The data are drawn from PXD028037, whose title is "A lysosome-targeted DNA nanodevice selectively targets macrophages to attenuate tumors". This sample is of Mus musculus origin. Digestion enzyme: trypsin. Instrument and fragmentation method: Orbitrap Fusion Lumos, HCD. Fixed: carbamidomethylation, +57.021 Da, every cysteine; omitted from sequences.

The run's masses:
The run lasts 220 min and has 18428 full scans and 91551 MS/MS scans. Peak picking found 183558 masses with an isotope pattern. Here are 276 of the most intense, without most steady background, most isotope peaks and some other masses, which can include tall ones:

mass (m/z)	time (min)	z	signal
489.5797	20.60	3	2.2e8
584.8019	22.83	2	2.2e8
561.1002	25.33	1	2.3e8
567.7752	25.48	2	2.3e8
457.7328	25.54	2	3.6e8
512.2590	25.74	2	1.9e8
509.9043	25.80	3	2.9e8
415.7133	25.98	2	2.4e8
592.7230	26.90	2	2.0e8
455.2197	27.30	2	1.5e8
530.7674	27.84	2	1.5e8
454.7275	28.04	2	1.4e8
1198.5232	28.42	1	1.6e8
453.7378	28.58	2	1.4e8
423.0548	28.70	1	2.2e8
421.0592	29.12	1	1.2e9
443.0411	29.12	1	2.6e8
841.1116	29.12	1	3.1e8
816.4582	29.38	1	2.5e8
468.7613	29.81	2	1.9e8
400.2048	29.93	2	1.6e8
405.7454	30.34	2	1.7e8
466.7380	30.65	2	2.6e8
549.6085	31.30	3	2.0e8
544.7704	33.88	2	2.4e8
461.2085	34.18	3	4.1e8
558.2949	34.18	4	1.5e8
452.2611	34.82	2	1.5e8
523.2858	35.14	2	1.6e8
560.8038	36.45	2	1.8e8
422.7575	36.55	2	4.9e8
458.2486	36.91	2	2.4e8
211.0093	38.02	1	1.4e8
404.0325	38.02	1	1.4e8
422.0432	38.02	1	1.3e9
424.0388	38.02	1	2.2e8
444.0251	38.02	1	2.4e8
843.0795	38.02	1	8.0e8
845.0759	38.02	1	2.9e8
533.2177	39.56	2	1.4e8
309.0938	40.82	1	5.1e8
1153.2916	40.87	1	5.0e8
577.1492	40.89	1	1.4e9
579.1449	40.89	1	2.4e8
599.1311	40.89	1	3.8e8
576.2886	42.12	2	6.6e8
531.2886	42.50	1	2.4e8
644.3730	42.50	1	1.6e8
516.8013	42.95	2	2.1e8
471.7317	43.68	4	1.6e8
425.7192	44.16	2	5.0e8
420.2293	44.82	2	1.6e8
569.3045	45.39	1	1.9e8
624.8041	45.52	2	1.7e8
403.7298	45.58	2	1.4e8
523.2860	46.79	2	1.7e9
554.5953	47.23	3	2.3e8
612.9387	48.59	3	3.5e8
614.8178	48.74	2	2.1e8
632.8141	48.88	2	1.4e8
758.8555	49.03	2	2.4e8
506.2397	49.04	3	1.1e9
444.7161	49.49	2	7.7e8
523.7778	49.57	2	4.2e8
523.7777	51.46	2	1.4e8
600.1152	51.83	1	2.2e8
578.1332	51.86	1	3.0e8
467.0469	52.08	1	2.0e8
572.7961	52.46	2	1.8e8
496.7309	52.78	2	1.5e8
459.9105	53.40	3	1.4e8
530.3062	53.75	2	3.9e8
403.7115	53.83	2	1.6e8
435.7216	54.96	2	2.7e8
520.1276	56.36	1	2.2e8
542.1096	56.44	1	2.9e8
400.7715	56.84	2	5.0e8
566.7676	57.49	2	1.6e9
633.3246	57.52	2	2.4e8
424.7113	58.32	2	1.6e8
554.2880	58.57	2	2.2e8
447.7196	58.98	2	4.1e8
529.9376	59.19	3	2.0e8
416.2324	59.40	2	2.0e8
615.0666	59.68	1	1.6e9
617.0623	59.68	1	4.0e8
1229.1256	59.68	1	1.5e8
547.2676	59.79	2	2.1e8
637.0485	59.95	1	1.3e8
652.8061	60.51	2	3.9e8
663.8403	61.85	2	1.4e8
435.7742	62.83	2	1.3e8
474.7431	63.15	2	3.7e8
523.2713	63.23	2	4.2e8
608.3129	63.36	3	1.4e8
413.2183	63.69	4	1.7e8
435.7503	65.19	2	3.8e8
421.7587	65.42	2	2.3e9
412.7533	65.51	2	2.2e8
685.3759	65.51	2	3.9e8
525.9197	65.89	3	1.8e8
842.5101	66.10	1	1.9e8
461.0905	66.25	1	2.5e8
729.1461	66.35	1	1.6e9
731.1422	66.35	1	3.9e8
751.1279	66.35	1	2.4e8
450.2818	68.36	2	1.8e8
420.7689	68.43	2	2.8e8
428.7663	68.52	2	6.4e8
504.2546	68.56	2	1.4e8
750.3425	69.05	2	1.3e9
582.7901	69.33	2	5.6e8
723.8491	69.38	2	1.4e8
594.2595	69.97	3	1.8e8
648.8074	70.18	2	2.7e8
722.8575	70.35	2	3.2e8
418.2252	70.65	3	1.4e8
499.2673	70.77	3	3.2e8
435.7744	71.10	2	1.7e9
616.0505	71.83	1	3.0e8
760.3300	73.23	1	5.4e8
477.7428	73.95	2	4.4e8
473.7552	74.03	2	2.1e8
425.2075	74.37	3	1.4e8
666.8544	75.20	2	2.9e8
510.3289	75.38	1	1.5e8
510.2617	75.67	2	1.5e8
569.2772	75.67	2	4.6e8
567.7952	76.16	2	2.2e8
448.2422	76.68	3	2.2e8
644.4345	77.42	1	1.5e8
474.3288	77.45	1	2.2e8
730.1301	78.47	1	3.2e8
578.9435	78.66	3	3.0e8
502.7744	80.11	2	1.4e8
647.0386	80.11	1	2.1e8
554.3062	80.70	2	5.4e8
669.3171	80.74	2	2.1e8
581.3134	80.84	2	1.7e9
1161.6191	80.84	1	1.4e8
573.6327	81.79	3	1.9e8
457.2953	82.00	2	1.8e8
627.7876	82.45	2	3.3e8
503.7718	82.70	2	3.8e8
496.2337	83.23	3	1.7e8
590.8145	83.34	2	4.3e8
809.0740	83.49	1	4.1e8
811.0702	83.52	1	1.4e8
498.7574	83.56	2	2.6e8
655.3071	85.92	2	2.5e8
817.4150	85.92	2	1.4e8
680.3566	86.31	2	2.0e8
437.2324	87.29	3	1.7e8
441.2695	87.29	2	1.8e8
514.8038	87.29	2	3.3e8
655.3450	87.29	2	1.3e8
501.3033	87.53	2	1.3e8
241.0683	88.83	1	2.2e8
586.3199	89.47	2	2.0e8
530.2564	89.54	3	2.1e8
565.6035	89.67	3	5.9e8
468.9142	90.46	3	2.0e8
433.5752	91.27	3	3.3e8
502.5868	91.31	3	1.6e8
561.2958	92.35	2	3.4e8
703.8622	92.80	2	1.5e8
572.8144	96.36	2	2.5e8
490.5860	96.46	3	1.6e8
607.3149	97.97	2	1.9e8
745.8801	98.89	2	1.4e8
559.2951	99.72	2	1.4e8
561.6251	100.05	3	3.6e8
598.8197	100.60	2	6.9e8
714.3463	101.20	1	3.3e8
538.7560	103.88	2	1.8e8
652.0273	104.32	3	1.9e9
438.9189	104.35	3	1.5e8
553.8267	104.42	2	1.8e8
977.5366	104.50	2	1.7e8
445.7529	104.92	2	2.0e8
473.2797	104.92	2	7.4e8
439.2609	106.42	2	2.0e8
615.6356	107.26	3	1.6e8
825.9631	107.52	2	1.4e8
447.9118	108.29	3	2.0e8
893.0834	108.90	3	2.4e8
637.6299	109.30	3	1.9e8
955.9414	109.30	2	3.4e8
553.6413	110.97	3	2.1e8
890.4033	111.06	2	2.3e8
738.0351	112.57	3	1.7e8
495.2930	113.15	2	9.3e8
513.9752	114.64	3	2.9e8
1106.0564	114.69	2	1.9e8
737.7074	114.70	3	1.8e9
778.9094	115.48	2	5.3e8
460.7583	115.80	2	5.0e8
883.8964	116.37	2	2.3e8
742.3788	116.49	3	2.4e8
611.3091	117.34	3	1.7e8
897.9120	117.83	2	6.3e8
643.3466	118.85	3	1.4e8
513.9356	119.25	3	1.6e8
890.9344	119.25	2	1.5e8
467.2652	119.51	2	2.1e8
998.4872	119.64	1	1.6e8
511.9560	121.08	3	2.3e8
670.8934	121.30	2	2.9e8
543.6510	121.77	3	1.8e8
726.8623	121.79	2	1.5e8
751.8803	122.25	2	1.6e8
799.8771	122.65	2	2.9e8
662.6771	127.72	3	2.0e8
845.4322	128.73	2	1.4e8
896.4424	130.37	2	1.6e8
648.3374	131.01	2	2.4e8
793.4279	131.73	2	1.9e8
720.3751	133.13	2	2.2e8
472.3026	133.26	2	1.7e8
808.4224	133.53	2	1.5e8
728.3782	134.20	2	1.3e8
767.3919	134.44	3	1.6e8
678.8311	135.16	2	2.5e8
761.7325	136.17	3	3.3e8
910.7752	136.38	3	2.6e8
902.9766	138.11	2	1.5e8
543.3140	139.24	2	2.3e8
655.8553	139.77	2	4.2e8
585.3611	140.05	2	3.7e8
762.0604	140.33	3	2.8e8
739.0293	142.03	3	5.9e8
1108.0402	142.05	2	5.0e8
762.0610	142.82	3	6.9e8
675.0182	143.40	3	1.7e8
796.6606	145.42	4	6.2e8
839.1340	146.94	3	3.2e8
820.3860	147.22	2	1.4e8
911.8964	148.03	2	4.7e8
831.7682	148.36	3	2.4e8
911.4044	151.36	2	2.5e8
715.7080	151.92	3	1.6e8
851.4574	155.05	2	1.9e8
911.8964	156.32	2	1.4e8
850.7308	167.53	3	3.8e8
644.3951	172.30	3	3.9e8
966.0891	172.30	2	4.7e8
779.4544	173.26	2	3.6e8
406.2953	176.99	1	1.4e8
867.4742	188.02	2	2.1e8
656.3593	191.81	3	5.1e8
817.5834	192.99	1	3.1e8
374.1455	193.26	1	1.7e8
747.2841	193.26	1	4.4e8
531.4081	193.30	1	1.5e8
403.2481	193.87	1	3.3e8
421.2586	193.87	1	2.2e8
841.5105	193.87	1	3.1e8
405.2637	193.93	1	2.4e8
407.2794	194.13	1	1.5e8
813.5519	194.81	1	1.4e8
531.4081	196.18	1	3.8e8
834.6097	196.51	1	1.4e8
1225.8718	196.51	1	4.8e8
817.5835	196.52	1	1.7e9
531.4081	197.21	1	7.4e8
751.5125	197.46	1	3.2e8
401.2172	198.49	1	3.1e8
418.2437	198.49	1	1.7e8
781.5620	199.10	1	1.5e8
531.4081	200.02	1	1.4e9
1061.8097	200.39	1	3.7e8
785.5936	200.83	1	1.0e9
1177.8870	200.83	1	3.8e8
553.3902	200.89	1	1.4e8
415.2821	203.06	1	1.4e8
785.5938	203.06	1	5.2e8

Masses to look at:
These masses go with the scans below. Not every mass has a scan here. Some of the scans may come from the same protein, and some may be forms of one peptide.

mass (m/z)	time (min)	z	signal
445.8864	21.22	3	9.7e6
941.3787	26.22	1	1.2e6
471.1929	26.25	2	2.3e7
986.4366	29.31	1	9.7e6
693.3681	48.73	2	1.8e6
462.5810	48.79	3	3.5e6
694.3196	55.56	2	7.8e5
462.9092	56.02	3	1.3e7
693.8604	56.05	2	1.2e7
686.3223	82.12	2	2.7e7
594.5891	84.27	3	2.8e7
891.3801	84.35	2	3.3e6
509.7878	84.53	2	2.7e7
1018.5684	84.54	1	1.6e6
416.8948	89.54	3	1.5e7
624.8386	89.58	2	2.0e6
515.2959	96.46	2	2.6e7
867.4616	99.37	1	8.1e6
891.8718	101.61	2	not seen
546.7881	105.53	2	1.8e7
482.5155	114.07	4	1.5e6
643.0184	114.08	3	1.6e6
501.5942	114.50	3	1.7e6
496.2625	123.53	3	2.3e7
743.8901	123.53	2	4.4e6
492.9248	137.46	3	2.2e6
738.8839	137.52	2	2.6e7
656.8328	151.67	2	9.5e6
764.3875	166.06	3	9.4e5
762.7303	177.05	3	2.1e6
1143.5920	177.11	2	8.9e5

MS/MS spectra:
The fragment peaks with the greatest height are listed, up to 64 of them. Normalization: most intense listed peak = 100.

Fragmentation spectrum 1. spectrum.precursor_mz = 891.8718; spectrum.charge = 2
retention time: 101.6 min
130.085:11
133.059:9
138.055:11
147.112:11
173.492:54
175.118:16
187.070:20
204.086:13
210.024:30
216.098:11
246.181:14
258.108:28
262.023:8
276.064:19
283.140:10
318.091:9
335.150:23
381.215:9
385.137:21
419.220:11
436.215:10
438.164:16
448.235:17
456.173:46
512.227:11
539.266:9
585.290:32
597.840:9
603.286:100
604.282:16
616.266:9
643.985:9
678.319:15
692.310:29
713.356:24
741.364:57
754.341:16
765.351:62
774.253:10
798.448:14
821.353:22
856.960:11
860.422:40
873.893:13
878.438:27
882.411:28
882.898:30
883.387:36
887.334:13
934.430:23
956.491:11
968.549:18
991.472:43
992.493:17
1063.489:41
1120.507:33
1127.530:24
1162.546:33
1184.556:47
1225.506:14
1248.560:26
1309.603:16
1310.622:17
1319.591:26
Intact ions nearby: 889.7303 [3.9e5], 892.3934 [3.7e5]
What it could be:
1. N(+0.98)CSTAQEMFQHICR 90%
From: Nitric oxide synthase, inducible (Nos2, P29477)
Peak assignments: 175.118 y1, 276.064 b2, 335.150 y2, 448.235 y3, 585.290 y4, 616.266 y9-17^2, 713.356 y5, 754.341 y12^2, 860.422 y6, 991.472 y7, 1120.507 y8, 1248.560 y9, 1319.591 y10

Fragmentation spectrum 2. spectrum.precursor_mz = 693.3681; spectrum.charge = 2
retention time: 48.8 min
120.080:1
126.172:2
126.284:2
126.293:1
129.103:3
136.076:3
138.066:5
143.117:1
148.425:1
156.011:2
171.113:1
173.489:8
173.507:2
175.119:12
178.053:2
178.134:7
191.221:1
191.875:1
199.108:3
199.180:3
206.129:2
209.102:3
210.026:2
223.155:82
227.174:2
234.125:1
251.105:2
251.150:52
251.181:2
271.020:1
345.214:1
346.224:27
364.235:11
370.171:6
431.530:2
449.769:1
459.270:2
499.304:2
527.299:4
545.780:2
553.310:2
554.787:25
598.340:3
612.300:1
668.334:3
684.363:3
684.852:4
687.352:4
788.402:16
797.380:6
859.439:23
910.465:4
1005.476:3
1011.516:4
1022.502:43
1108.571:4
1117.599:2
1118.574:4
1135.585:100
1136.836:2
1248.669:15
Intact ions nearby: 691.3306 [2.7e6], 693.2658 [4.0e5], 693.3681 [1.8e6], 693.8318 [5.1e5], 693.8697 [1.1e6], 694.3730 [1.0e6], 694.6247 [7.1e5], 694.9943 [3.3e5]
What it could be:
1. HILYATNNGNIR 99%
From: Nitric oxide synthase, inducible (Nos2, P29477)
Peak assignments: 136.076 immonium Y, 175.119 y1, 199.180 IL-28 internal, 223.155 a2, 227.174 IL internal, 251.150 b2, 346.224 b3-18, 364.235 b3, 459.270 y4, 499.304 a4, 527.299 b4, 598.340 b5, 684.363 precursor-18^2, 684.852 precursor-17^2, 687.352 y6, 788.402 y7, 859.439 y8, 1005.476 y9-17, 1022.502 y9, 1135.585 y10, 1248.669 y11
Probably co-isolated: YDPTIEDSYRK, 2+, precursor 693.83. Ions: 553.310 y4, 668.334 y5, 797.380 y6, 910.465 y7, 1011.516 y8, 1108.571 y9

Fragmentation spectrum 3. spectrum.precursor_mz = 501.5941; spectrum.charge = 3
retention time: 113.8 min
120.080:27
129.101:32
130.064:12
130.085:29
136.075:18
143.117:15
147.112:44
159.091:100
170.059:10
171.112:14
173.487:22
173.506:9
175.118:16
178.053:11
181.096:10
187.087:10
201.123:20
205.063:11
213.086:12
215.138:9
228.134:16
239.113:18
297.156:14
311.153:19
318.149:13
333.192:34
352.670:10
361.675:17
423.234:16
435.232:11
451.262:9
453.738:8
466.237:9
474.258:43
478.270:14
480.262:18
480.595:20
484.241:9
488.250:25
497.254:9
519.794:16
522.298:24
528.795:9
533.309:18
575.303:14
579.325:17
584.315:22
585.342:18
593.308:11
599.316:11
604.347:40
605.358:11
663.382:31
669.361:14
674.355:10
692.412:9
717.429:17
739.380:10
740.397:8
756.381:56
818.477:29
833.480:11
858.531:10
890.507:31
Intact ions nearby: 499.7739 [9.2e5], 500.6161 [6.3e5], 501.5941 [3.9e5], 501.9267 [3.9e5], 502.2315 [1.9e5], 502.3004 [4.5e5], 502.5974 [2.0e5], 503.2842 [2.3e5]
What it could be:
1. M(+15.99)GLETHTLASLWK 99%
From: Nitric oxide synthase, inducible (Nos2, P29477)
Peak assignments: 129.101 y1-18, 130.085 y1-17, 147.112 y1, 159.091 immonium W, 205.063 b2, 318.149 b3, 333.192 y2, 423.234 HTLA internal, 478.270 y8^2, 480.262 precursor-64^3, 480.595 precursor-64^3 iso1, 484.241 b5-64, 519.794 y9-18^2, 528.795 y9^2, 533.309 y4, 584.315 y10-18^2, 593.308 y10^2, 604.347 y5, 669.361 y12-18^2, 717.429 y6, 818.477 y7

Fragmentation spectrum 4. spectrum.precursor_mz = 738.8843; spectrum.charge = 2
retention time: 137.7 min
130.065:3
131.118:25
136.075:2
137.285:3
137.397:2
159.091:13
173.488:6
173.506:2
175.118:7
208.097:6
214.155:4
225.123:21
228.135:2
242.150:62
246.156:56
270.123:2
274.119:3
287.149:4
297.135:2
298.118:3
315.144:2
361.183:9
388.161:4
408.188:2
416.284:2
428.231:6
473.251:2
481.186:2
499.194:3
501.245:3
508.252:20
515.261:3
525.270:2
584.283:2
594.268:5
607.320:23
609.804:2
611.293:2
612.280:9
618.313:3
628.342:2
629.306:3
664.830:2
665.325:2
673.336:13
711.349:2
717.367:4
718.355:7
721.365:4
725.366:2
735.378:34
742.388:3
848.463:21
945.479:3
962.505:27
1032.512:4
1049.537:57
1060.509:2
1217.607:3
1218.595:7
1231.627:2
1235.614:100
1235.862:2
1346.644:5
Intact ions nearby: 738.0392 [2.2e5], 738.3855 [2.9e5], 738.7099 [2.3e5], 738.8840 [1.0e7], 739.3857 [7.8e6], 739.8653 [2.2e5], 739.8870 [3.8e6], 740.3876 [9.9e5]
What it could be:
1. IQWSNLQVFDAR 99%
From: Nitric oxide synthase, inducible (Nos2, P29477)
Peak assignments: 159.091 immonium W, 175.118 y1, 214.155 a2, 225.123 b2-17, 228.135 NL internal, 242.150 b2, 246.156 y2, 274.119 WS internal, 287.149 QW-28 internal, 315.144 QW internal, 361.183 y3, 388.161 WSN internal, 428.231 b3, 501.245 WSNL internal, 508.252 y4, 515.261 b4, 525.270 y9^2, 607.320 y5, 609.804 y10-17^2, 611.293 b5-18, 612.280 b5-17, 618.313 y10^2, 629.306 b5, 673.336 y11-18^2, 717.367 y6-18, 718.355 y6-17, 725.366 b6-17, 735.378 y6, 742.388 b6, 848.463 y7, 945.479 y8-17, 962.505 y8, 1032.512 y9-17, 1049.537 y9, 1217.607 y10-18, 1218.595 y10-17, 1235.614 y10, 1346.644 y11-17

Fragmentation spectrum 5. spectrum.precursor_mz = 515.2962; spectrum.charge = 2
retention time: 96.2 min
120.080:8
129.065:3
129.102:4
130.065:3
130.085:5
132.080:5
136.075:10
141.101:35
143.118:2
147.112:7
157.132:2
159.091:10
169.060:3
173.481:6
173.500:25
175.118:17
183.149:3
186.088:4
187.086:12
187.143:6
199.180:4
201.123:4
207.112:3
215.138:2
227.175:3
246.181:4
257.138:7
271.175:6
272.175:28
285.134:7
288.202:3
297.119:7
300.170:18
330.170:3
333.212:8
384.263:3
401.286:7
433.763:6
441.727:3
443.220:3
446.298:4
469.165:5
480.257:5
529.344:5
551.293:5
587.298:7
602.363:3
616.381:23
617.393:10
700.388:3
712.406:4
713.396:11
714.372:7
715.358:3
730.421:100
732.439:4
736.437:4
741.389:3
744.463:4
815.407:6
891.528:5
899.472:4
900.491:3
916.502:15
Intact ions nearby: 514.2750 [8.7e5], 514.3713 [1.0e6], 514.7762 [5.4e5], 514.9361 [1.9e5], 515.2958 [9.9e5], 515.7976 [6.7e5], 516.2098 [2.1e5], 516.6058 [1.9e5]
What it could be:
1. LWNSQLIR 95%
2. IWNSQLIR 5%
Mass alone cannot separate the I and L versions.
From: Nitric oxide synthase, inducible (Nos2, P29477) (or a close relative)
Peak assignments under the best match: 159.091 immonium W, 175.118 y1, 199.180 LI-28 internal, 227.175 LI internal, 271.175 y2-17, 272.175 a2, 288.202 y2, 300.170 b2, 384.263 y3-17, 401.286 y3, 443.220 NSQL internal, 529.344 y4, 616.381 y5, 712.406 y6-18, 713.396 y6-17, 730.421 y6, 899.472 y7-17, 916.502 y7

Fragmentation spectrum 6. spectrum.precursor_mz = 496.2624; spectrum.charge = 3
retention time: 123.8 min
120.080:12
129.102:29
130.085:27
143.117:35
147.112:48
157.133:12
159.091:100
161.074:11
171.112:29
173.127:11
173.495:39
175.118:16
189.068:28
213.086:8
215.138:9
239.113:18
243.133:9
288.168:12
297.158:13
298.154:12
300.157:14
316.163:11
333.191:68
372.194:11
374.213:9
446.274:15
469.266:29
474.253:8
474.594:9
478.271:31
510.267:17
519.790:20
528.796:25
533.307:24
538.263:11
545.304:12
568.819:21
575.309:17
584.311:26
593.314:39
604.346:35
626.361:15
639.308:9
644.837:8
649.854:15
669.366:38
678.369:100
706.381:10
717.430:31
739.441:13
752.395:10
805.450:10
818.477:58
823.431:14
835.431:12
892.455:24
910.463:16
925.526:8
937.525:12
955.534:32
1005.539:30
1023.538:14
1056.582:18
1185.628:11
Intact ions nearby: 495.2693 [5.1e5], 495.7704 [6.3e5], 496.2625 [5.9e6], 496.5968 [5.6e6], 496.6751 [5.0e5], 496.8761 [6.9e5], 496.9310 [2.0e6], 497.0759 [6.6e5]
Against scan 3, this peptide measures about 16.00 Da lighter. The peaks in common include that scan's y2, y4, y5, y6, y7, y8^2, y9^2 and y10^2. Shifted by that mass: scan 3's b2 to 189.068.
What it could be:
1. MGLETHTLASLWK 99%
From: Nitric oxide synthase, inducible (Nos2, P29477)
Peak assignments: 129.102 y1-18, 130.085 y1-17, 143.117 GL-28 internal, 147.112 y1, 159.091 immonium W, 161.074 a2, 171.112 GL internal, 189.068 b2, 215.138 TL internal, 239.113 TH internal, 243.133 LE internal, 300.157 GLE internal, 316.163 y2-17, 333.191 y2, 446.274 y3, 469.266 y8-18^2, 478.271 y8^2, 519.790 y9-18^2, 528.796 y9^2, 533.307 y4, 584.311 y10-18^2, 593.314 y10^2, 604.346 y5, 649.854 y11^2, 669.366 y12-18^2, 678.369 y12^2, 717.430 y6, 818.477 y7, 937.525 y8-18, 955.534 y8, 1056.582 y9, 1185.628 y10

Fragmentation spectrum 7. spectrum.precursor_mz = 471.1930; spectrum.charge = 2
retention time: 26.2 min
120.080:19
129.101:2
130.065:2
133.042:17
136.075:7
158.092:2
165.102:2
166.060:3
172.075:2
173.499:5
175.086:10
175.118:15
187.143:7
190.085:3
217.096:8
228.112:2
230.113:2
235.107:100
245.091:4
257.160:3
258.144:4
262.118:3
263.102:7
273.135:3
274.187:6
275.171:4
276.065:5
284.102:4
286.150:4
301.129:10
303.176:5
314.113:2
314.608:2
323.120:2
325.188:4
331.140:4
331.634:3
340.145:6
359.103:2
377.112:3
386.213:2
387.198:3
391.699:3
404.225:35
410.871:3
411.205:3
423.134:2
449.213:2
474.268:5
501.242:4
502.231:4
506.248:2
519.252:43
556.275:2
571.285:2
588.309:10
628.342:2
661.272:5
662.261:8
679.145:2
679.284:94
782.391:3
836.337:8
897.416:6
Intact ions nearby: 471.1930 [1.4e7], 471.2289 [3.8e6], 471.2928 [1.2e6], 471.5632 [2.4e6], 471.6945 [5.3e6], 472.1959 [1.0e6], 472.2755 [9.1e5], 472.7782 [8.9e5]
What it could be:
1. DFCDTQR 99%
From: Nitric oxide synthase, inducible (Nos2, P29477)
Peak assignments: 120.080 immonium F, 133.042 immonium C(cam), 158.092 y1-17, 175.118 y1, 230.113 TQ internal, 235.107 a2, 245.091 b2-18, 263.102 b2, 276.065 CD internal, 286.150 y2-17, 303.176 y2, 331.140 y5-18^2, 331.634 y5-17^2, 340.145 y5^2, 359.103 CDT-18 internal, 377.112 CDT internal, 386.213 y3-18, 387.198 y3-17, 404.225 y3, 423.134 b3, 501.242 y4-18, 502.231 y4-17, 519.252 y4, 661.272 y5-18, 662.261 y5-17, 679.284 y5

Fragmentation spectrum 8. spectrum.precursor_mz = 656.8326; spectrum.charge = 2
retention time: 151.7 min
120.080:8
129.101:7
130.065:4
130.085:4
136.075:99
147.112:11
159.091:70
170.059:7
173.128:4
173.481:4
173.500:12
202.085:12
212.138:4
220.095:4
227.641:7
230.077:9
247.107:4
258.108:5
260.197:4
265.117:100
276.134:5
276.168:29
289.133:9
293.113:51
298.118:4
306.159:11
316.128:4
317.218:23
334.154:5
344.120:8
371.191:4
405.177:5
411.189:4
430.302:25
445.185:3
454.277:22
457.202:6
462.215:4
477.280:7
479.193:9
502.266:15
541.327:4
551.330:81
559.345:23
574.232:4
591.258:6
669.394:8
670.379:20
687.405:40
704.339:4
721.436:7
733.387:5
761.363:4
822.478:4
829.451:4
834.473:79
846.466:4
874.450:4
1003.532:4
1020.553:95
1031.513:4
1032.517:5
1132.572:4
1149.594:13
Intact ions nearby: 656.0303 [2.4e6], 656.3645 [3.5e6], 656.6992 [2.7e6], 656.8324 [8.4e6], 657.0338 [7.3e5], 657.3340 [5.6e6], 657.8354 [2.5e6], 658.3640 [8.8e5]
What it could be:
1. YEWFQELGLK 99%
From: Nitric oxide synthase, inducible (Nos2, P29477)
Peak assignments: 120.080 immonium F, 129.101 y1-18, 130.085 y1-17, 136.075 immonium Y, 147.112 y1, 159.091 immonium W, 258.108 QE internal, 260.197 y2, 265.117 a2, 276.134 FQ internal, 293.113 b2, 298.118 EW-18 internal, 306.159 WF-28 internal, 316.128 EW internal, 317.218 y3, 334.154 WF internal, 371.191 QEL internal, 405.177 FQE internal, 430.302 y4, 462.215 WFQ internal, 479.193 b3, 502.266 y8-17^2, 559.345 y5, 591.258 EWFQ internal, 669.394 y6-18, 670.379 y6-17, 687.405 y6, 834.473 y7, 1003.532 y8-17, 1020.553 y8, 1132.572 y9-17, 1149.594 y9

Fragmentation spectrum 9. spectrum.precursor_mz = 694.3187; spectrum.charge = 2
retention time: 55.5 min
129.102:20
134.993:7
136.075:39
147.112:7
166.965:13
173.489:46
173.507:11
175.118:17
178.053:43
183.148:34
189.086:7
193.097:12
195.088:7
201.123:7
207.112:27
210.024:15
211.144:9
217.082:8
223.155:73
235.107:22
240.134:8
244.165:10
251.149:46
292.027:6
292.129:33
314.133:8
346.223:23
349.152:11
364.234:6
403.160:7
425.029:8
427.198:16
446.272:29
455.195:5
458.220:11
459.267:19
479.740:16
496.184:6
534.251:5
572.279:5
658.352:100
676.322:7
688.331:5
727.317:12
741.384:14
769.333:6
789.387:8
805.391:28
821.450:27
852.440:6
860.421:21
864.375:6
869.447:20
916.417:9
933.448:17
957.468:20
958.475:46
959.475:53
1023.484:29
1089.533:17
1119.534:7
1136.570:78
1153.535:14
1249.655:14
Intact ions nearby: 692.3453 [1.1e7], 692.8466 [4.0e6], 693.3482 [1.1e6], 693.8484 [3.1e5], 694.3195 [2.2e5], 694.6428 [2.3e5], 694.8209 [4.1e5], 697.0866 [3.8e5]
What it could be:
1. YAGYQM(+15.99)PDGTIR 99%
From: Nitric oxide synthase, inducible (Nos2, P29477)
Peak assignments: 136.075 immonium Y, 175.118 y1, 207.112 a2, 235.107 b2, 292.129 b3, 349.152 GYQ internal, 427.198 a4, 446.272 y4, 455.195 b4, 458.220 y8-18^2, 496.184 GYQM(+15.99) internal, 658.352 y6, 805.391 y7, 869.447 y8-64, 916.417 y8-17, 933.448 y8, 1089.533 y10-64, 1153.535 y10

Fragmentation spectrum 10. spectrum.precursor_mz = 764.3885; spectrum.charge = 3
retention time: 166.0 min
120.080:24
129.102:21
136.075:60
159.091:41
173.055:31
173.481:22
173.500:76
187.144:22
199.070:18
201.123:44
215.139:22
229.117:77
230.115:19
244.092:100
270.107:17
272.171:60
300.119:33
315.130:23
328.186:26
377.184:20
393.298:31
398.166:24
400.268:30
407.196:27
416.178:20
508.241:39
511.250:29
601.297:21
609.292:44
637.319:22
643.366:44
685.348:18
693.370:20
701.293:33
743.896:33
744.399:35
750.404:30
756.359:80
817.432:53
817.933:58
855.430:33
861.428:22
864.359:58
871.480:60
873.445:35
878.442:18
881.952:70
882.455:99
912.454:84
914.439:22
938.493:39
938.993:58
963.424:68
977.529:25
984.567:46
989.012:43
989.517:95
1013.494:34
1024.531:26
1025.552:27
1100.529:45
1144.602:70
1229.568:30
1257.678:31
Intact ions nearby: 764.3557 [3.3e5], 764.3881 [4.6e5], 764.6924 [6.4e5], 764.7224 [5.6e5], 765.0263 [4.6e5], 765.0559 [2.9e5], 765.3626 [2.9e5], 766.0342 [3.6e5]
What it could be:
1. GDAATLEFTQLCIDLGWKPR 99%
From: Nitric oxide synthase, inducible (Nos2, P29477)
Peak assignments: 120.080 immonium F, 159.091 immonium W, 173.055 b2, 244.092 b3, 272.171 y2, 315.130 b4, 377.184 FTQ internal, 398.166 b5-18, 400.268 y3, 416.178 b5, 511.250 b6-18, 643.366 y5, 693.370 y11^2, 743.896 y12^2, 744.399 y12^2 iso1, 817.432 y13^2, 817.933 y13^2 iso1, 871.480 y7, 873.445 y14-17^2, 881.952 y14^2, 882.455 y14^2 iso1, 938.493 y15^2, 938.993 y15^2 iso1, 984.567 y8, 989.012 y16^2, 989.517 y16^2 iso1, 1024.531 y17^2, 1144.602 y9, 1257.678 y10
Probably co-isolated: WGEAGAEYVVESTGVFTTMEK, 3+, precursor 764.36. Ions: 407.196 y3, 508.241 y4, 609.292 y5, 701.293 b7, 756.359 y6, 855.430 y7, 912.454 y8, 963.424 b9, 1013.494 y9, 1100.529 y10, 1229.568 y11

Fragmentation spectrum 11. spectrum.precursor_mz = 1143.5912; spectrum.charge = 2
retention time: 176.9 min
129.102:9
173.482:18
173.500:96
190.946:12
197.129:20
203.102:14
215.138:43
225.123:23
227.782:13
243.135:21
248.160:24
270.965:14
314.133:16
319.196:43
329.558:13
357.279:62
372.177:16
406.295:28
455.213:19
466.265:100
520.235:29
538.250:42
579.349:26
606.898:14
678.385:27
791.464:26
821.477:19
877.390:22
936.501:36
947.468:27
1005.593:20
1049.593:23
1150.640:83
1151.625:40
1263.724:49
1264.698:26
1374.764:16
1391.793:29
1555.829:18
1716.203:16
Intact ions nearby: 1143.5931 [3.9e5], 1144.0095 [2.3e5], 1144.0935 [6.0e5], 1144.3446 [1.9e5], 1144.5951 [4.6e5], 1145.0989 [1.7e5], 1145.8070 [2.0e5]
What it could be:
1. EIETTGTYQLTLDELIFATK 99%
From: Nitric oxide synthase, inducible (Nos2, P29477)
Peak assignments: 129.102 y1-18, 203.102 TT internal, 215.138 a2, 225.123 b2-18, 243.135 b2, 248.160 y2, 319.196 y3, 372.177 b3, 455.213 b4-18, 466.265 y4, 579.349 y5, 821.477 y7, 877.390 b8-18, 936.501 y8, 1049.593 y9, 1150.640 y10, 1263.724 y11, 1374.764 y12-17, 1391.793 y12

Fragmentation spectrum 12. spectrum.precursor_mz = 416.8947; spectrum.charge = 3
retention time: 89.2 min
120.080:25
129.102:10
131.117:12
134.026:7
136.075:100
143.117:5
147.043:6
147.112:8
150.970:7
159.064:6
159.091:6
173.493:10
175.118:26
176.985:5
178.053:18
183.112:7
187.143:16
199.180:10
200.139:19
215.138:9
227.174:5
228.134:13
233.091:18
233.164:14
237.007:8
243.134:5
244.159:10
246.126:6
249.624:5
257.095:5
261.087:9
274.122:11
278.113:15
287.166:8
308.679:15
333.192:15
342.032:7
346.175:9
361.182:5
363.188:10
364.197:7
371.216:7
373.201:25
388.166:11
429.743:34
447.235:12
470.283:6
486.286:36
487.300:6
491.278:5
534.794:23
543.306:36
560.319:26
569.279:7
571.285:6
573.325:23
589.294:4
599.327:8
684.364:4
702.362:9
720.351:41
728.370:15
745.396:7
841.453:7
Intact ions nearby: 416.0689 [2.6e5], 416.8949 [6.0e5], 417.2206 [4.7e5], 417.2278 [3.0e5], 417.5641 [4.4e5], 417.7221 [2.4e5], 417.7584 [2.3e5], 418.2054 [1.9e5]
What it could be:
1. YNILEEVGRR 99%
From: Nitric oxide synthase, inducible (Nos2, P29477)
Peak assignments: 136.075 immonium Y, 175.118 y1, 199.180 IL-28 internal, 200.139 NI-28 internal, 215.138 LE-28 internal, 227.174 IL internal, 228.134 NI internal, 243.134 LE internal, 244.159 y4^2, 261.087 b2-17, 278.113 b2, 308.679 y5^2, 364.197 y6-18^2, 371.216 y3-17, 373.201 y6^2, 429.743 y7^2, 470.283 y4-17, 486.286 y8^2, 534.794 y9-17^2, 543.306 y9^2, 599.327 y5-17, 728.370 y6-17, 745.396 y6, 841.453 y7-17

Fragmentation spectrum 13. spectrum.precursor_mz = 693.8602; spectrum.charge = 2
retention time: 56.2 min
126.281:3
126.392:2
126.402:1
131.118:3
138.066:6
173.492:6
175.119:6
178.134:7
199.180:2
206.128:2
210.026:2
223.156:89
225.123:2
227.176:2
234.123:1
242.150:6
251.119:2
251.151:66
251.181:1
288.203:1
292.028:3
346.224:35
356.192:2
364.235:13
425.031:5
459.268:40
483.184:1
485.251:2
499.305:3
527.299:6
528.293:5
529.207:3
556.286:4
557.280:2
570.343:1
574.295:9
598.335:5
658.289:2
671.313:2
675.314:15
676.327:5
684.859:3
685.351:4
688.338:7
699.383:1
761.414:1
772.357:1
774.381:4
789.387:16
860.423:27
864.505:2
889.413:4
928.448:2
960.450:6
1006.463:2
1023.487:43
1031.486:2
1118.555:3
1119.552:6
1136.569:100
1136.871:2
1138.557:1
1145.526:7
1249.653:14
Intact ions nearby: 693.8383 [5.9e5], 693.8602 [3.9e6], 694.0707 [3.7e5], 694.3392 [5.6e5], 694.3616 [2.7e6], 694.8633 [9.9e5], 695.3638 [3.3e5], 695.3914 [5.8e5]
Compared with scan 2, this peptide measures about 0.98 Da heavier. Recurring here: that scan's b2, b3, b4, b5, y1 and y4. Moved by the same mass: that scan's y6 to 688.338, y7 to 789.387, y8 to 860.423, y9 to 1023.487, y10 to 1136.569.
What it could be:
1. HILYATNN(+0.98)GNIR 99%
From: Nitric oxide synthase, inducible (Nos2, P29477)
Peak assignments: 175.119 y1, 199.180 IL-28 internal, 223.156 a2, 227.176 IL internal, 251.151 b2, 288.203 y2, 346.224 b3-18, 364.235 b3, 459.268 y4, 499.305 a4, 527.299 b4, 570.343 a5, 574.295 y5, 598.335 b5, 671.313 y6-17, 684.859 precursor-18^2, 685.351 precursor-17^2, 688.338 y6, 699.383 b6, 772.357 y7-17, 789.387 y7, 860.423 y8, 928.448 b8, 1006.463 y9-17, 1023.487 y9, 1118.555 y10-18, 1119.552 y10-17, 1136.569 y10, 1249.653 y11

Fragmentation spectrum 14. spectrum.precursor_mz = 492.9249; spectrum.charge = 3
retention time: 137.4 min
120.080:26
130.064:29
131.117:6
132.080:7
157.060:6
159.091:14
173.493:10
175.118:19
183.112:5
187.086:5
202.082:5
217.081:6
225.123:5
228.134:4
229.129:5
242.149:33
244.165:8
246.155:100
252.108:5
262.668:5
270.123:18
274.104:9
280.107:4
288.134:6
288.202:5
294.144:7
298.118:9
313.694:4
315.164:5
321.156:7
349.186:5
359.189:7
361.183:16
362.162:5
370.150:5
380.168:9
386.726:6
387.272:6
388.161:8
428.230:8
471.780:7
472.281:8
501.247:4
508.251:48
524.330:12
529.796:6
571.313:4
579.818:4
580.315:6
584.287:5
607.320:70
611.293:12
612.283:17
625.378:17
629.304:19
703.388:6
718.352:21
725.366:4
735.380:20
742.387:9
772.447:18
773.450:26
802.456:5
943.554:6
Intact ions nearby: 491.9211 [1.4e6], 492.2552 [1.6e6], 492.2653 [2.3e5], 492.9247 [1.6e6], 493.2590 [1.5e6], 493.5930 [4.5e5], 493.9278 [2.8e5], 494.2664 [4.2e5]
Same neutral mass as scan 4, at another charge and at about the same time. Recurring here: scan 4's b5, b6, y1, y2, y3, y4, y5 and y6.
What it could be:
1. IQWSNLQVFDAR 99%
From: Nitric oxide synthase, inducible (Nos2, P29477)
Peak assignments: 120.080 immonium F, 159.091 immonium W, 175.118 y1, 202.082 SN internal, 225.123 b2-17, 228.134 NL internal, 229.129 y2-17, 242.149 b2, 246.155 y2, 315.164 SNL internal, 359.189 y6-18^2, 361.183 y3, 370.150 WSN-18 internal, 388.161 WSN internal, 428.230 b3, 501.247 WSNL internal, 508.251 y4, 607.320 y5, 611.293 b5-18, 612.283 b5-17, 629.304 b5, 718.352 y6-17, 725.366 b6-17, 735.380 y6, 742.387 b6
Probably co-isolated: EWTDGLFTHVLR, 3+, precursor 491.92. Ions: 288.202 y2, 387.272 y3, 524.330 y4, 625.378 y5, 772.447 y6

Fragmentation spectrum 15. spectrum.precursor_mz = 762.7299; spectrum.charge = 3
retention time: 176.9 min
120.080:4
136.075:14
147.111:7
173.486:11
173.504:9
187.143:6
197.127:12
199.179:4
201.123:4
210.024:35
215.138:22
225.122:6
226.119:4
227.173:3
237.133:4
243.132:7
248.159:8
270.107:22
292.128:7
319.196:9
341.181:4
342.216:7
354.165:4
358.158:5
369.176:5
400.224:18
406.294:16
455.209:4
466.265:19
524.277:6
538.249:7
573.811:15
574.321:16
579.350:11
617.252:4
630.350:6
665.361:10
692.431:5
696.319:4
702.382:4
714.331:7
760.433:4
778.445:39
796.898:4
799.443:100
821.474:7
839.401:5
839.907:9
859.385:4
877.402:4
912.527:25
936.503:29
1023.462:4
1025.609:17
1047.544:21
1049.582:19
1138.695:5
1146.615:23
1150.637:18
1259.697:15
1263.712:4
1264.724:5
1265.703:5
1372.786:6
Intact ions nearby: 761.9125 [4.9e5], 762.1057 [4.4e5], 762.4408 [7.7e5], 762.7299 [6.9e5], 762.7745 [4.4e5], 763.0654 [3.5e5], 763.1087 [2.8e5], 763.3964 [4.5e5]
The same neutral mass as scan 11, in a different charge state and at about the same time. Recurring here: that scan's y3, y4, y5, y7, y8, y9, y10 and y11.
What it could be:
1. EIETTGTYQLTLDELIFATK 99%
From: Nitric oxide synthase, inducible (Nos2, P29477)
Peak assignments: 120.080 immonium F, 136.075 immonium Y, 147.111 y1, 215.138 a2, 225.122 b2-18, 243.132 b2, 248.159 y2, 319.196 y3, 354.165 b3-18, 358.158 LDE internal, 455.209 b4-18, 466.265 y4, 579.350 y5, 692.431 y6, 714.331 b7-18, 821.474 y7, 877.402 b8-18, 936.503 y8, 1023.462 b9, 1049.582 y9, 1150.637 y10, 1263.712 y11, 1264.724 y11 iso1

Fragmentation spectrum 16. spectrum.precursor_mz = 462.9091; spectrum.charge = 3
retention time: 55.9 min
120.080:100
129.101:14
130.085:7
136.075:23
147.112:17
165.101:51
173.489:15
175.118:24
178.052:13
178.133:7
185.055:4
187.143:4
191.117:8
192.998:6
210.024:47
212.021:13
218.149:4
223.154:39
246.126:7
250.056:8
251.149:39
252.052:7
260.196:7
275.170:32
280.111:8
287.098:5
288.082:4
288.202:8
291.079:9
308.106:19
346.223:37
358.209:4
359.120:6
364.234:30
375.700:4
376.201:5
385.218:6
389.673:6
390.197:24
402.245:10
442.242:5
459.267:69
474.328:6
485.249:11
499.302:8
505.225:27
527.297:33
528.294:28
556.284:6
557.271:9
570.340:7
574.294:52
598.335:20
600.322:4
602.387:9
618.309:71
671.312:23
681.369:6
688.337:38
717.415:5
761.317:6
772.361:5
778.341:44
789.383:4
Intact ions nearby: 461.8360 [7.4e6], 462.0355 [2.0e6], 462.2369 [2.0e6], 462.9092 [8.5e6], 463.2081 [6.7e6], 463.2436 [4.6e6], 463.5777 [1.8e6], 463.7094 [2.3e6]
The same neutral mass as scan 13, in a different charge state and at about the same time. Shared peaks include scan 13's b4, b5, y1, y2, y4, y5, y6 and y7.
What it could be:
1. HILYATNN(+0.98)GNIR 99%
From: Nitric oxide synthase, inducible (Nos2, P29477)
Peak assignments: 136.075 immonium Y, 175.118 y1, 223.154 a2, 251.149 b2, 287.098 NN(+0.98)G internal, 288.202 y2, 346.223 b3-18, 364.234 b3, 385.218 y3-17, 402.245 y3, 442.242 y4-17, 459.267 y4, 499.302 a4, 527.297 b4, 557.271 y5-17, 570.340 a5, 574.294 y5, 598.335 b5, 671.312 y6-17, 681.369 b6-18, 688.337 y6, 772.361 y7-17, 789.383 y7

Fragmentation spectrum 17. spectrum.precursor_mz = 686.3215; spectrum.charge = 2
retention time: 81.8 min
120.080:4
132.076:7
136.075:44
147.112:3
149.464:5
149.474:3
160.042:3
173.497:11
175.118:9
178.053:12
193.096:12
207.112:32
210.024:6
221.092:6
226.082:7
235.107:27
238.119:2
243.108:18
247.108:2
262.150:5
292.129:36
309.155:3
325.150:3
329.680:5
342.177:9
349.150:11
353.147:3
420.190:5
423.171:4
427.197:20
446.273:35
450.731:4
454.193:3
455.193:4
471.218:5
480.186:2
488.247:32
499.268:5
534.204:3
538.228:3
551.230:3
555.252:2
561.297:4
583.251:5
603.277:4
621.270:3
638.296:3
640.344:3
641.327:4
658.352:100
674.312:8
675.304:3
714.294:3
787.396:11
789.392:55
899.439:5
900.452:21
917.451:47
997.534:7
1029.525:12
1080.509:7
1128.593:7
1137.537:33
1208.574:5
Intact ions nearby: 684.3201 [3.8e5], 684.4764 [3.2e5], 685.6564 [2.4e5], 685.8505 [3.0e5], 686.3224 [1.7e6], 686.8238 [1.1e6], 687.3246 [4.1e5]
Against scan 9, this peptide measures about 15.99 Da lighter. Recurring here: scan 9's b2, b3, b4, y1, y4 and y6. Shifted by that mass: scan 9's y7 to 789.392, y8 to 917.451, y10 to 1137.537.
What it could be:
1. YAGYQMPDGTIR 99%
From: Nitric oxide synthase, inducible (Nos2, P29477)
Peak assignments: 136.075 immonium Y, 175.118 y1, 193.096 GY-28 internal, 207.112 a2, 221.092 GY internal, 235.107 b2, 292.129 b3, 329.680 y6^2, 349.150 GYQ internal, 420.190 AGYQ internal, 423.171 YQM internal, 427.197 a4, 446.273 y4, 455.193 b4, 555.252 a5, 561.297 y5, 583.251 b5, 640.344 y6-18, 641.327 y6-17, 658.352 y6, 714.294 b6, 789.392 y7, 899.439 y8-18, 917.451 y8, 1080.509 y9, 1137.537 y10, 1208.574 y11

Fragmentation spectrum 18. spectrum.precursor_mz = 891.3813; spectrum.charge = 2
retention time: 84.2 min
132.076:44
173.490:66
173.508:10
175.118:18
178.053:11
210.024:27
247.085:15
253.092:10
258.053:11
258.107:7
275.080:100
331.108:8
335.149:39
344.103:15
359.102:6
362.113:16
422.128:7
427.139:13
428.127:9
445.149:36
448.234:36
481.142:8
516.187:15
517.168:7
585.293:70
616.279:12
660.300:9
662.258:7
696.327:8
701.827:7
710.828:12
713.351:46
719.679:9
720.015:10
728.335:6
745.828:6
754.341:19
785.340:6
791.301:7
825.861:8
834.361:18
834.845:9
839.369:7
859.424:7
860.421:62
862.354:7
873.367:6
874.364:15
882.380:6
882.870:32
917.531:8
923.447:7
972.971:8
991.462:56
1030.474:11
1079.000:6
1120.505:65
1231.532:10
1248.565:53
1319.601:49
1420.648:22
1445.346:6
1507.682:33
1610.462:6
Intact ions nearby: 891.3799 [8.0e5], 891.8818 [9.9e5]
Compared with scan 1, the neutral mass is about 0.98 Da lighter. The peaks in common include that scan's y4, y5, y6, y7, y8, y9, y10 and y12^2. Shifted by that mass: that scan's b2 to 275.080.
What it could be:
1. NCSTAQEMFQHICR 99%
From: Nitric oxide synthase, inducible (Nos2, P29477)
Peak assignments: 175.118 y1, 247.085 a2, 258.053 b2-17, 258.107 QE internal, 275.080 b2, 335.149 y2, 344.103 b3-18, 362.113 b3, 445.149 b4-18, 448.234 y3, 516.187 b5-18, 517.168 b5-17, 585.293 y4, 660.300 y10^2, 662.258 b6, 696.327 y5-17, 701.827 y11-18^2, 710.828 y11^2, 713.351 y5, 745.828 y12-17^2, 754.341 y12^2, 791.301 b7, 834.361 y13^2, 860.421 y6, 882.380 precursor-18^2, 882.870 precursor-17^2, 991.462 y7, 1120.505 y8, 1231.532 y9-17, 1248.565 y9, 1319.601 y10, 1420.648 y11, 1507.682 y12

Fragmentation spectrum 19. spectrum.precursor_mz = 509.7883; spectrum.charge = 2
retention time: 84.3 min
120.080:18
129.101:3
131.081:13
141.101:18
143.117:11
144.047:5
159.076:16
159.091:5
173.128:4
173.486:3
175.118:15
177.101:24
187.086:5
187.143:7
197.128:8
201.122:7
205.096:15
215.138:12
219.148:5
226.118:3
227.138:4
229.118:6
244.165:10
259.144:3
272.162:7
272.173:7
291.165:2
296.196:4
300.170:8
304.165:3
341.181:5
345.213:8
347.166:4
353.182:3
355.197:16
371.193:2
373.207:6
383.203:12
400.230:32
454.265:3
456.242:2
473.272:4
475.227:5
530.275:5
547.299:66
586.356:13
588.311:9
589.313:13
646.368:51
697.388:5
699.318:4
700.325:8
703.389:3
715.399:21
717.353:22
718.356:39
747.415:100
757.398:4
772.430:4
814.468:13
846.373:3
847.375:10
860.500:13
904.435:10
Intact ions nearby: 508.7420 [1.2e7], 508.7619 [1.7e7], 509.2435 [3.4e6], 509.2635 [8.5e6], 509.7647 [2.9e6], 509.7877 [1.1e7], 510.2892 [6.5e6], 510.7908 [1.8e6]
What it could be:
1. SAITVFPQR 99%
From: Nitric oxide synthase, inducible (Nos2, P29477) (or a close relative)
Peak assignments: 120.080 immonium F, 131.081 a2, 159.076 b2, 173.128 TV-28 internal, 175.118 y1, 187.143 IT-28 internal, 197.128 IT-18 internal, 201.122 TV internal, 215.138 IT internal, 226.118 PQ internal, 244.165 a3, 272.162 b3, 345.213 a4, 355.197 b4-18, 373.207 b4, 383.203 y3-17, 400.230 y3, 454.265 b5-18, 530.275 y4-17, 547.299 y4, 646.368 y5, 747.415 y6, 860.500 y7
Probably co-isolated: LWELQGDR, 2+, precursor 508.76. Ions: 300.170 b2, 347.166 y3, 475.227 y4, 588.311 y5, 717.353 y6

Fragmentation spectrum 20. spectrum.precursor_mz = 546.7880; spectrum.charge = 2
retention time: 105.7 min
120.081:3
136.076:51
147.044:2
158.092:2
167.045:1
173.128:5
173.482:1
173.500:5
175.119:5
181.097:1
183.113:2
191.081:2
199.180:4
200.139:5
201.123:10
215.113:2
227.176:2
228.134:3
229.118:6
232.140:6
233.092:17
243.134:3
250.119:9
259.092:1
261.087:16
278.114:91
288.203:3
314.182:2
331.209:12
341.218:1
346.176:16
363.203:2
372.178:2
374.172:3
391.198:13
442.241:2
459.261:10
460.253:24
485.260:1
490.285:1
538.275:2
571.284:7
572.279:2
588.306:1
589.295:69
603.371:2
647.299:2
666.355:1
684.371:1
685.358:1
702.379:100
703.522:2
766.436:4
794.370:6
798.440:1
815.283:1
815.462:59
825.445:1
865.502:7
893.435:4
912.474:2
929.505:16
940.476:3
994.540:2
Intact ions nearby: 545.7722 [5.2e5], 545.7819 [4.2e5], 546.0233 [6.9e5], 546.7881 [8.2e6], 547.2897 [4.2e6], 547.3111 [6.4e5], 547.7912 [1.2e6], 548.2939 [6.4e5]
Relative to scan 12, this peptide measures about 156.10 Da lighter. The peaks in common include scan 12's b2 and y1. Moved by the same mass: that scan's y6 to 589.295 (y5 here).
What it could be:
1. YNILEEVGR 99%
From: Nitric oxide synthase, inducible (Nos2, P29477)
Peak assignments: 136.076 immonium Y, 158.092 y1-17, 175.119 y1, 199.180 IL-28 internal, 200.139 NI-28 internal, 201.123 EV-28 internal, 215.113 y2-17, 227.176 IL internal, 228.134 NI internal, 229.118 EV internal, 232.140 y2, 243.134 LE internal, 250.119 a2, 259.092 EE internal, 261.087 b2-17, 278.114 b2, 314.182 y3-17, 331.209 y3, 341.218 NIL internal, 363.203 a3, 372.178 LEE internal, 374.172 b3-17, 391.198 b3, 442.241 y4-18, 460.253 y4, 485.260 ILEE internal, 538.275 precursor-17^2, 571.284 y5-18, 589.295 y5, 684.371 y6-18, 685.358 y6-17, 702.379 y6, 798.440 y7-17, 815.462 y7, 912.474 y8-17, 929.505 y8

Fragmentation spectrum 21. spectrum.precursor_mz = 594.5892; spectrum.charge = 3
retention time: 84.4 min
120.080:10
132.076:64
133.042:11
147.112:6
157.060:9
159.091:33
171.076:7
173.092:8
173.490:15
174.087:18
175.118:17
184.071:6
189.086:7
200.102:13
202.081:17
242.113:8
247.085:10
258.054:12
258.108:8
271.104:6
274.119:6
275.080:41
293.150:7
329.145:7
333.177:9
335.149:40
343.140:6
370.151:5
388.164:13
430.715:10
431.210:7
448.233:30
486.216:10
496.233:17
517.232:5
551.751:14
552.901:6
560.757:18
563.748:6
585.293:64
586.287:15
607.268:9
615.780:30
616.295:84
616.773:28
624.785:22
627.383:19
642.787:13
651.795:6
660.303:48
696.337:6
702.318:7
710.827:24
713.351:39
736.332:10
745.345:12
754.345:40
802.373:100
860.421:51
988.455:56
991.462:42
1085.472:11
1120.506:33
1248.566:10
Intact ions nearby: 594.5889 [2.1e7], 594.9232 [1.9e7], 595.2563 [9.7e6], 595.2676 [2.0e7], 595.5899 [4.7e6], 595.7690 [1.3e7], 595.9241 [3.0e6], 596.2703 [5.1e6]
The same neutral mass as scan 18, at another charge and at about the same time. Recurring here: that scan's y5, y6, y7, y8, y9, y10^2, y11^2 and y12^2.
What it could be:
1. NCSTAQEMFQHICR 99%
From: Nitric oxide synthase, inducible (Nos2, P29477)
Peak assignments: 120.080 immonium F, 133.042 immonium C(cam), 171.076 ST-18 internal, 173.092 TA internal, 175.118 y1, 189.086 ST internal, 200.102 AQ internal, 247.085 a2, 258.054 b2-17, 258.108 QE internal, 275.080 b2, 293.150 y4^2, 329.145 AQE internal, 335.149 y2, 430.715 y6^2, 431.210 y3-17, 448.233 y3, 496.233 y7^2, 551.751 y8-18^2, 560.757 y8^2, 585.293 y4, 615.780 y9-18^2, 624.785 y9^2, 651.795 y10-17^2, 660.303 y10^2, 702.318 y11-17^2, 710.827 y11^2, 713.351 y5, 745.345 y12-18^2, 754.345 y12^2, 860.421 y6, 991.462 y7, 1120.506 y8, 1248.566 y9
Probably co-isolated: NSWGEPWGEK, 2+, precursor 595.27. Ions: 147.112 y1, 202.081 b2, 333.177 y3, 388.164 b3, 802.373 y7, 988.455 y8

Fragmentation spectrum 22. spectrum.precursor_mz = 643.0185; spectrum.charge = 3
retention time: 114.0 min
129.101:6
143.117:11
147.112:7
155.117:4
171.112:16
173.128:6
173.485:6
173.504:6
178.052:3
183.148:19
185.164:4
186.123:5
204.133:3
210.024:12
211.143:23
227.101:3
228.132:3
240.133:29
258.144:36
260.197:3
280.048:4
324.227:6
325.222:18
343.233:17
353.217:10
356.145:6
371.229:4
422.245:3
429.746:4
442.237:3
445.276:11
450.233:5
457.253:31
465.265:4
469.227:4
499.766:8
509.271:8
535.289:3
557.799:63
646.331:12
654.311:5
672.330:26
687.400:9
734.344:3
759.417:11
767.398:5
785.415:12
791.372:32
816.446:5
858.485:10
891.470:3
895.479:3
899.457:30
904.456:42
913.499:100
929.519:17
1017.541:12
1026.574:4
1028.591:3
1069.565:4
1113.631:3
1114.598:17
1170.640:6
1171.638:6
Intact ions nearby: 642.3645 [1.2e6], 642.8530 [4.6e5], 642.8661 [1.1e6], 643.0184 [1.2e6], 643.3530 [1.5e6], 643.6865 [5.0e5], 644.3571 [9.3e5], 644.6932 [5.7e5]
What it could be:
1. DRAVTEINVAVLHSFQK 99%
From: Nitric oxide synthase, inducible (Nos2, P29477)
Peak assignments: 129.101 y1-18, 147.112 y1, 258.144 y2-17, 422.245 y3, 429.746 y7^2, 442.237 b4, 450.233 b8^2, 465.265 y8^2, 499.766 b9^2, 509.271 y4, 535.289 b10^2, 646.331 y5, 672.330 b6, 759.417 y6, 767.398 b7-18, 785.415 b7, 858.485 y7, 899.457 b8, 929.519 y8, 1028.591 y9, 1069.565 b10
Probably co-isolated: LGSLPEEIGQLK, 2+, precursor 642.37. Ions: 171.112 b2, 260.197 y2, 371.229 b4, 445.276 y4, 687.400 y6, 816.446 y7, 913.499 y8, 1170.640 y11

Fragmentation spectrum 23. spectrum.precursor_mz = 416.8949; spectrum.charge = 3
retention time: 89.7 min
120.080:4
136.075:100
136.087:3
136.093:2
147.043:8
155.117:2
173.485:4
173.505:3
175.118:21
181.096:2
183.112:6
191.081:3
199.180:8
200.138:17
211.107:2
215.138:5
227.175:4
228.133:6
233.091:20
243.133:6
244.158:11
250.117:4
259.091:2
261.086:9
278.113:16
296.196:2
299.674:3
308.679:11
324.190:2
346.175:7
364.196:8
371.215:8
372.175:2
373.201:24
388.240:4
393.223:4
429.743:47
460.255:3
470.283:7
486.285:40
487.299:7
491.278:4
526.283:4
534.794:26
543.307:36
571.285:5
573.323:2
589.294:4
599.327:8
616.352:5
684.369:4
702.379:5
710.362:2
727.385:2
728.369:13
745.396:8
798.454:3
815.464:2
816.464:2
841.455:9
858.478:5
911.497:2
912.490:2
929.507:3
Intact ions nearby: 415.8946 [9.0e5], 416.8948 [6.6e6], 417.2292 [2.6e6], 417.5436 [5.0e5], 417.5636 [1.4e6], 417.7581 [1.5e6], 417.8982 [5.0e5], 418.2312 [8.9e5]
Same precursor as scan 12. The peaks in common include that scan's y1, y4^2, y5^2, y6, y6^2, y7^2, y8^2 and y9^2.
What it could be:
1. YNILEEVGRR 99%
From: Nitric oxide synthase, inducible (Nos2, P29477)
Peak assignments: 136.075 immonium Y, 175.118 y1, 199.180 IL-28 internal, 200.138 NI-28 internal, 215.138 LE-28 internal, 227.175 IL internal, 228.133 NI internal, 243.133 LE internal, 244.158 y4^2, 250.117 a2, 259.091 EE internal, 261.086 b2-17, 278.113 b2, 299.674 y5-18^2, 308.679 y5^2, 364.196 y6-18^2, 371.215 y3-17, 372.175 LEE internal, 373.201 y6^2, 388.240 y3, 429.743 y7^2, 470.283 y4-17, 486.285 y8^2, 534.794 y9-17^2, 543.307 y9^2, 599.327 y5-17, 616.352 y5, 727.385 y6-18, 728.369 y6-17, 745.396 y6, 841.455 y7-17, 858.478 y7

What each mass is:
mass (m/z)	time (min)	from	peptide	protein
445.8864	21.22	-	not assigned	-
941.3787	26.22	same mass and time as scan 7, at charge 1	DFCDTQR	Nos2
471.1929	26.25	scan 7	DFCDTQR	Nos2
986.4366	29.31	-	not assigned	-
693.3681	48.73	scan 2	HILYATNNGNIR	Nos2
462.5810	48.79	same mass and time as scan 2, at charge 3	HILYATNNGNIR	Nos2
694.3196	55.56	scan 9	YAGYQM(+15.99)PDGTIR	Nos2
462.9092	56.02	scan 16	HILYATNN(+0.98)GNIR	Nos2
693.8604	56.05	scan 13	HILYATNN(+0.98)GNIR	Nos2
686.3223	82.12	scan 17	YAGYQMPDGTIR	Nos2
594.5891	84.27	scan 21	NCSTAQEMFQHICR	Nos2
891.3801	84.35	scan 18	NCSTAQEMFQHICR	Nos2
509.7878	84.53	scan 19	SAITVFPQR	Nos2 (or a close relative)
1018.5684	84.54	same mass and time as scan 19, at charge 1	SAITVFPQR	Nos2 (or a close relative)
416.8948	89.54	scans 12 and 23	YNILEEVGRR	Nos2
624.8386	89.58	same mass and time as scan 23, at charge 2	YNILEEVGRR	Nos2
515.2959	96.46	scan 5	LWNSQLIR	Nos2 (or a close relative)
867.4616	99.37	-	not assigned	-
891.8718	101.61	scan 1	N(+0.98)CSTAQEMFQHICR	Nos2
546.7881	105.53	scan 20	YNILEEVGR	Nos2
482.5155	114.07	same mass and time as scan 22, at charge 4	DRAVTEINVAVLHSFQK	Nos2
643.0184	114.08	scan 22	DRAVTEINVAVLHSFQK	Nos2
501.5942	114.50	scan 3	M(+15.99)GLETHTLASLWK	Nos2
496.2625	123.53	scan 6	MGLETHTLASLWK	Nos2
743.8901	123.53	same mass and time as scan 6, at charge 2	MGLETHTLASLWK	Nos2
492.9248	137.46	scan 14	IQWSNLQVFDAR	Nos2
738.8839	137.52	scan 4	IQWSNLQVFDAR	Nos2
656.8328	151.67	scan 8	YEWFQELGLK	Nos2
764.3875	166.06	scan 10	GDAATLEFTQLCIDLGWKPR	Nos2
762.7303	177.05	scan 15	EIETTGTYQLTLDELIFATK	Nos2
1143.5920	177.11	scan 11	EIETTGTYQLTLDELIFATK	Nos2

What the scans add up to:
- Scans 1, 2, 3, 4, 5, 6, 7, 8, 9, 10, 11, 12, 13, 14, 15, 16, 17, 18, 19, 20, 21, 22 and 23: 14 peptides of Nitric oxide synthase, inducible (Nos2, P29477). These scans cover residues 166-185, 198-244, 253-292, 330-339 and 376-422 of its 1144 residues. 2 of the peptides could also come from a close relative.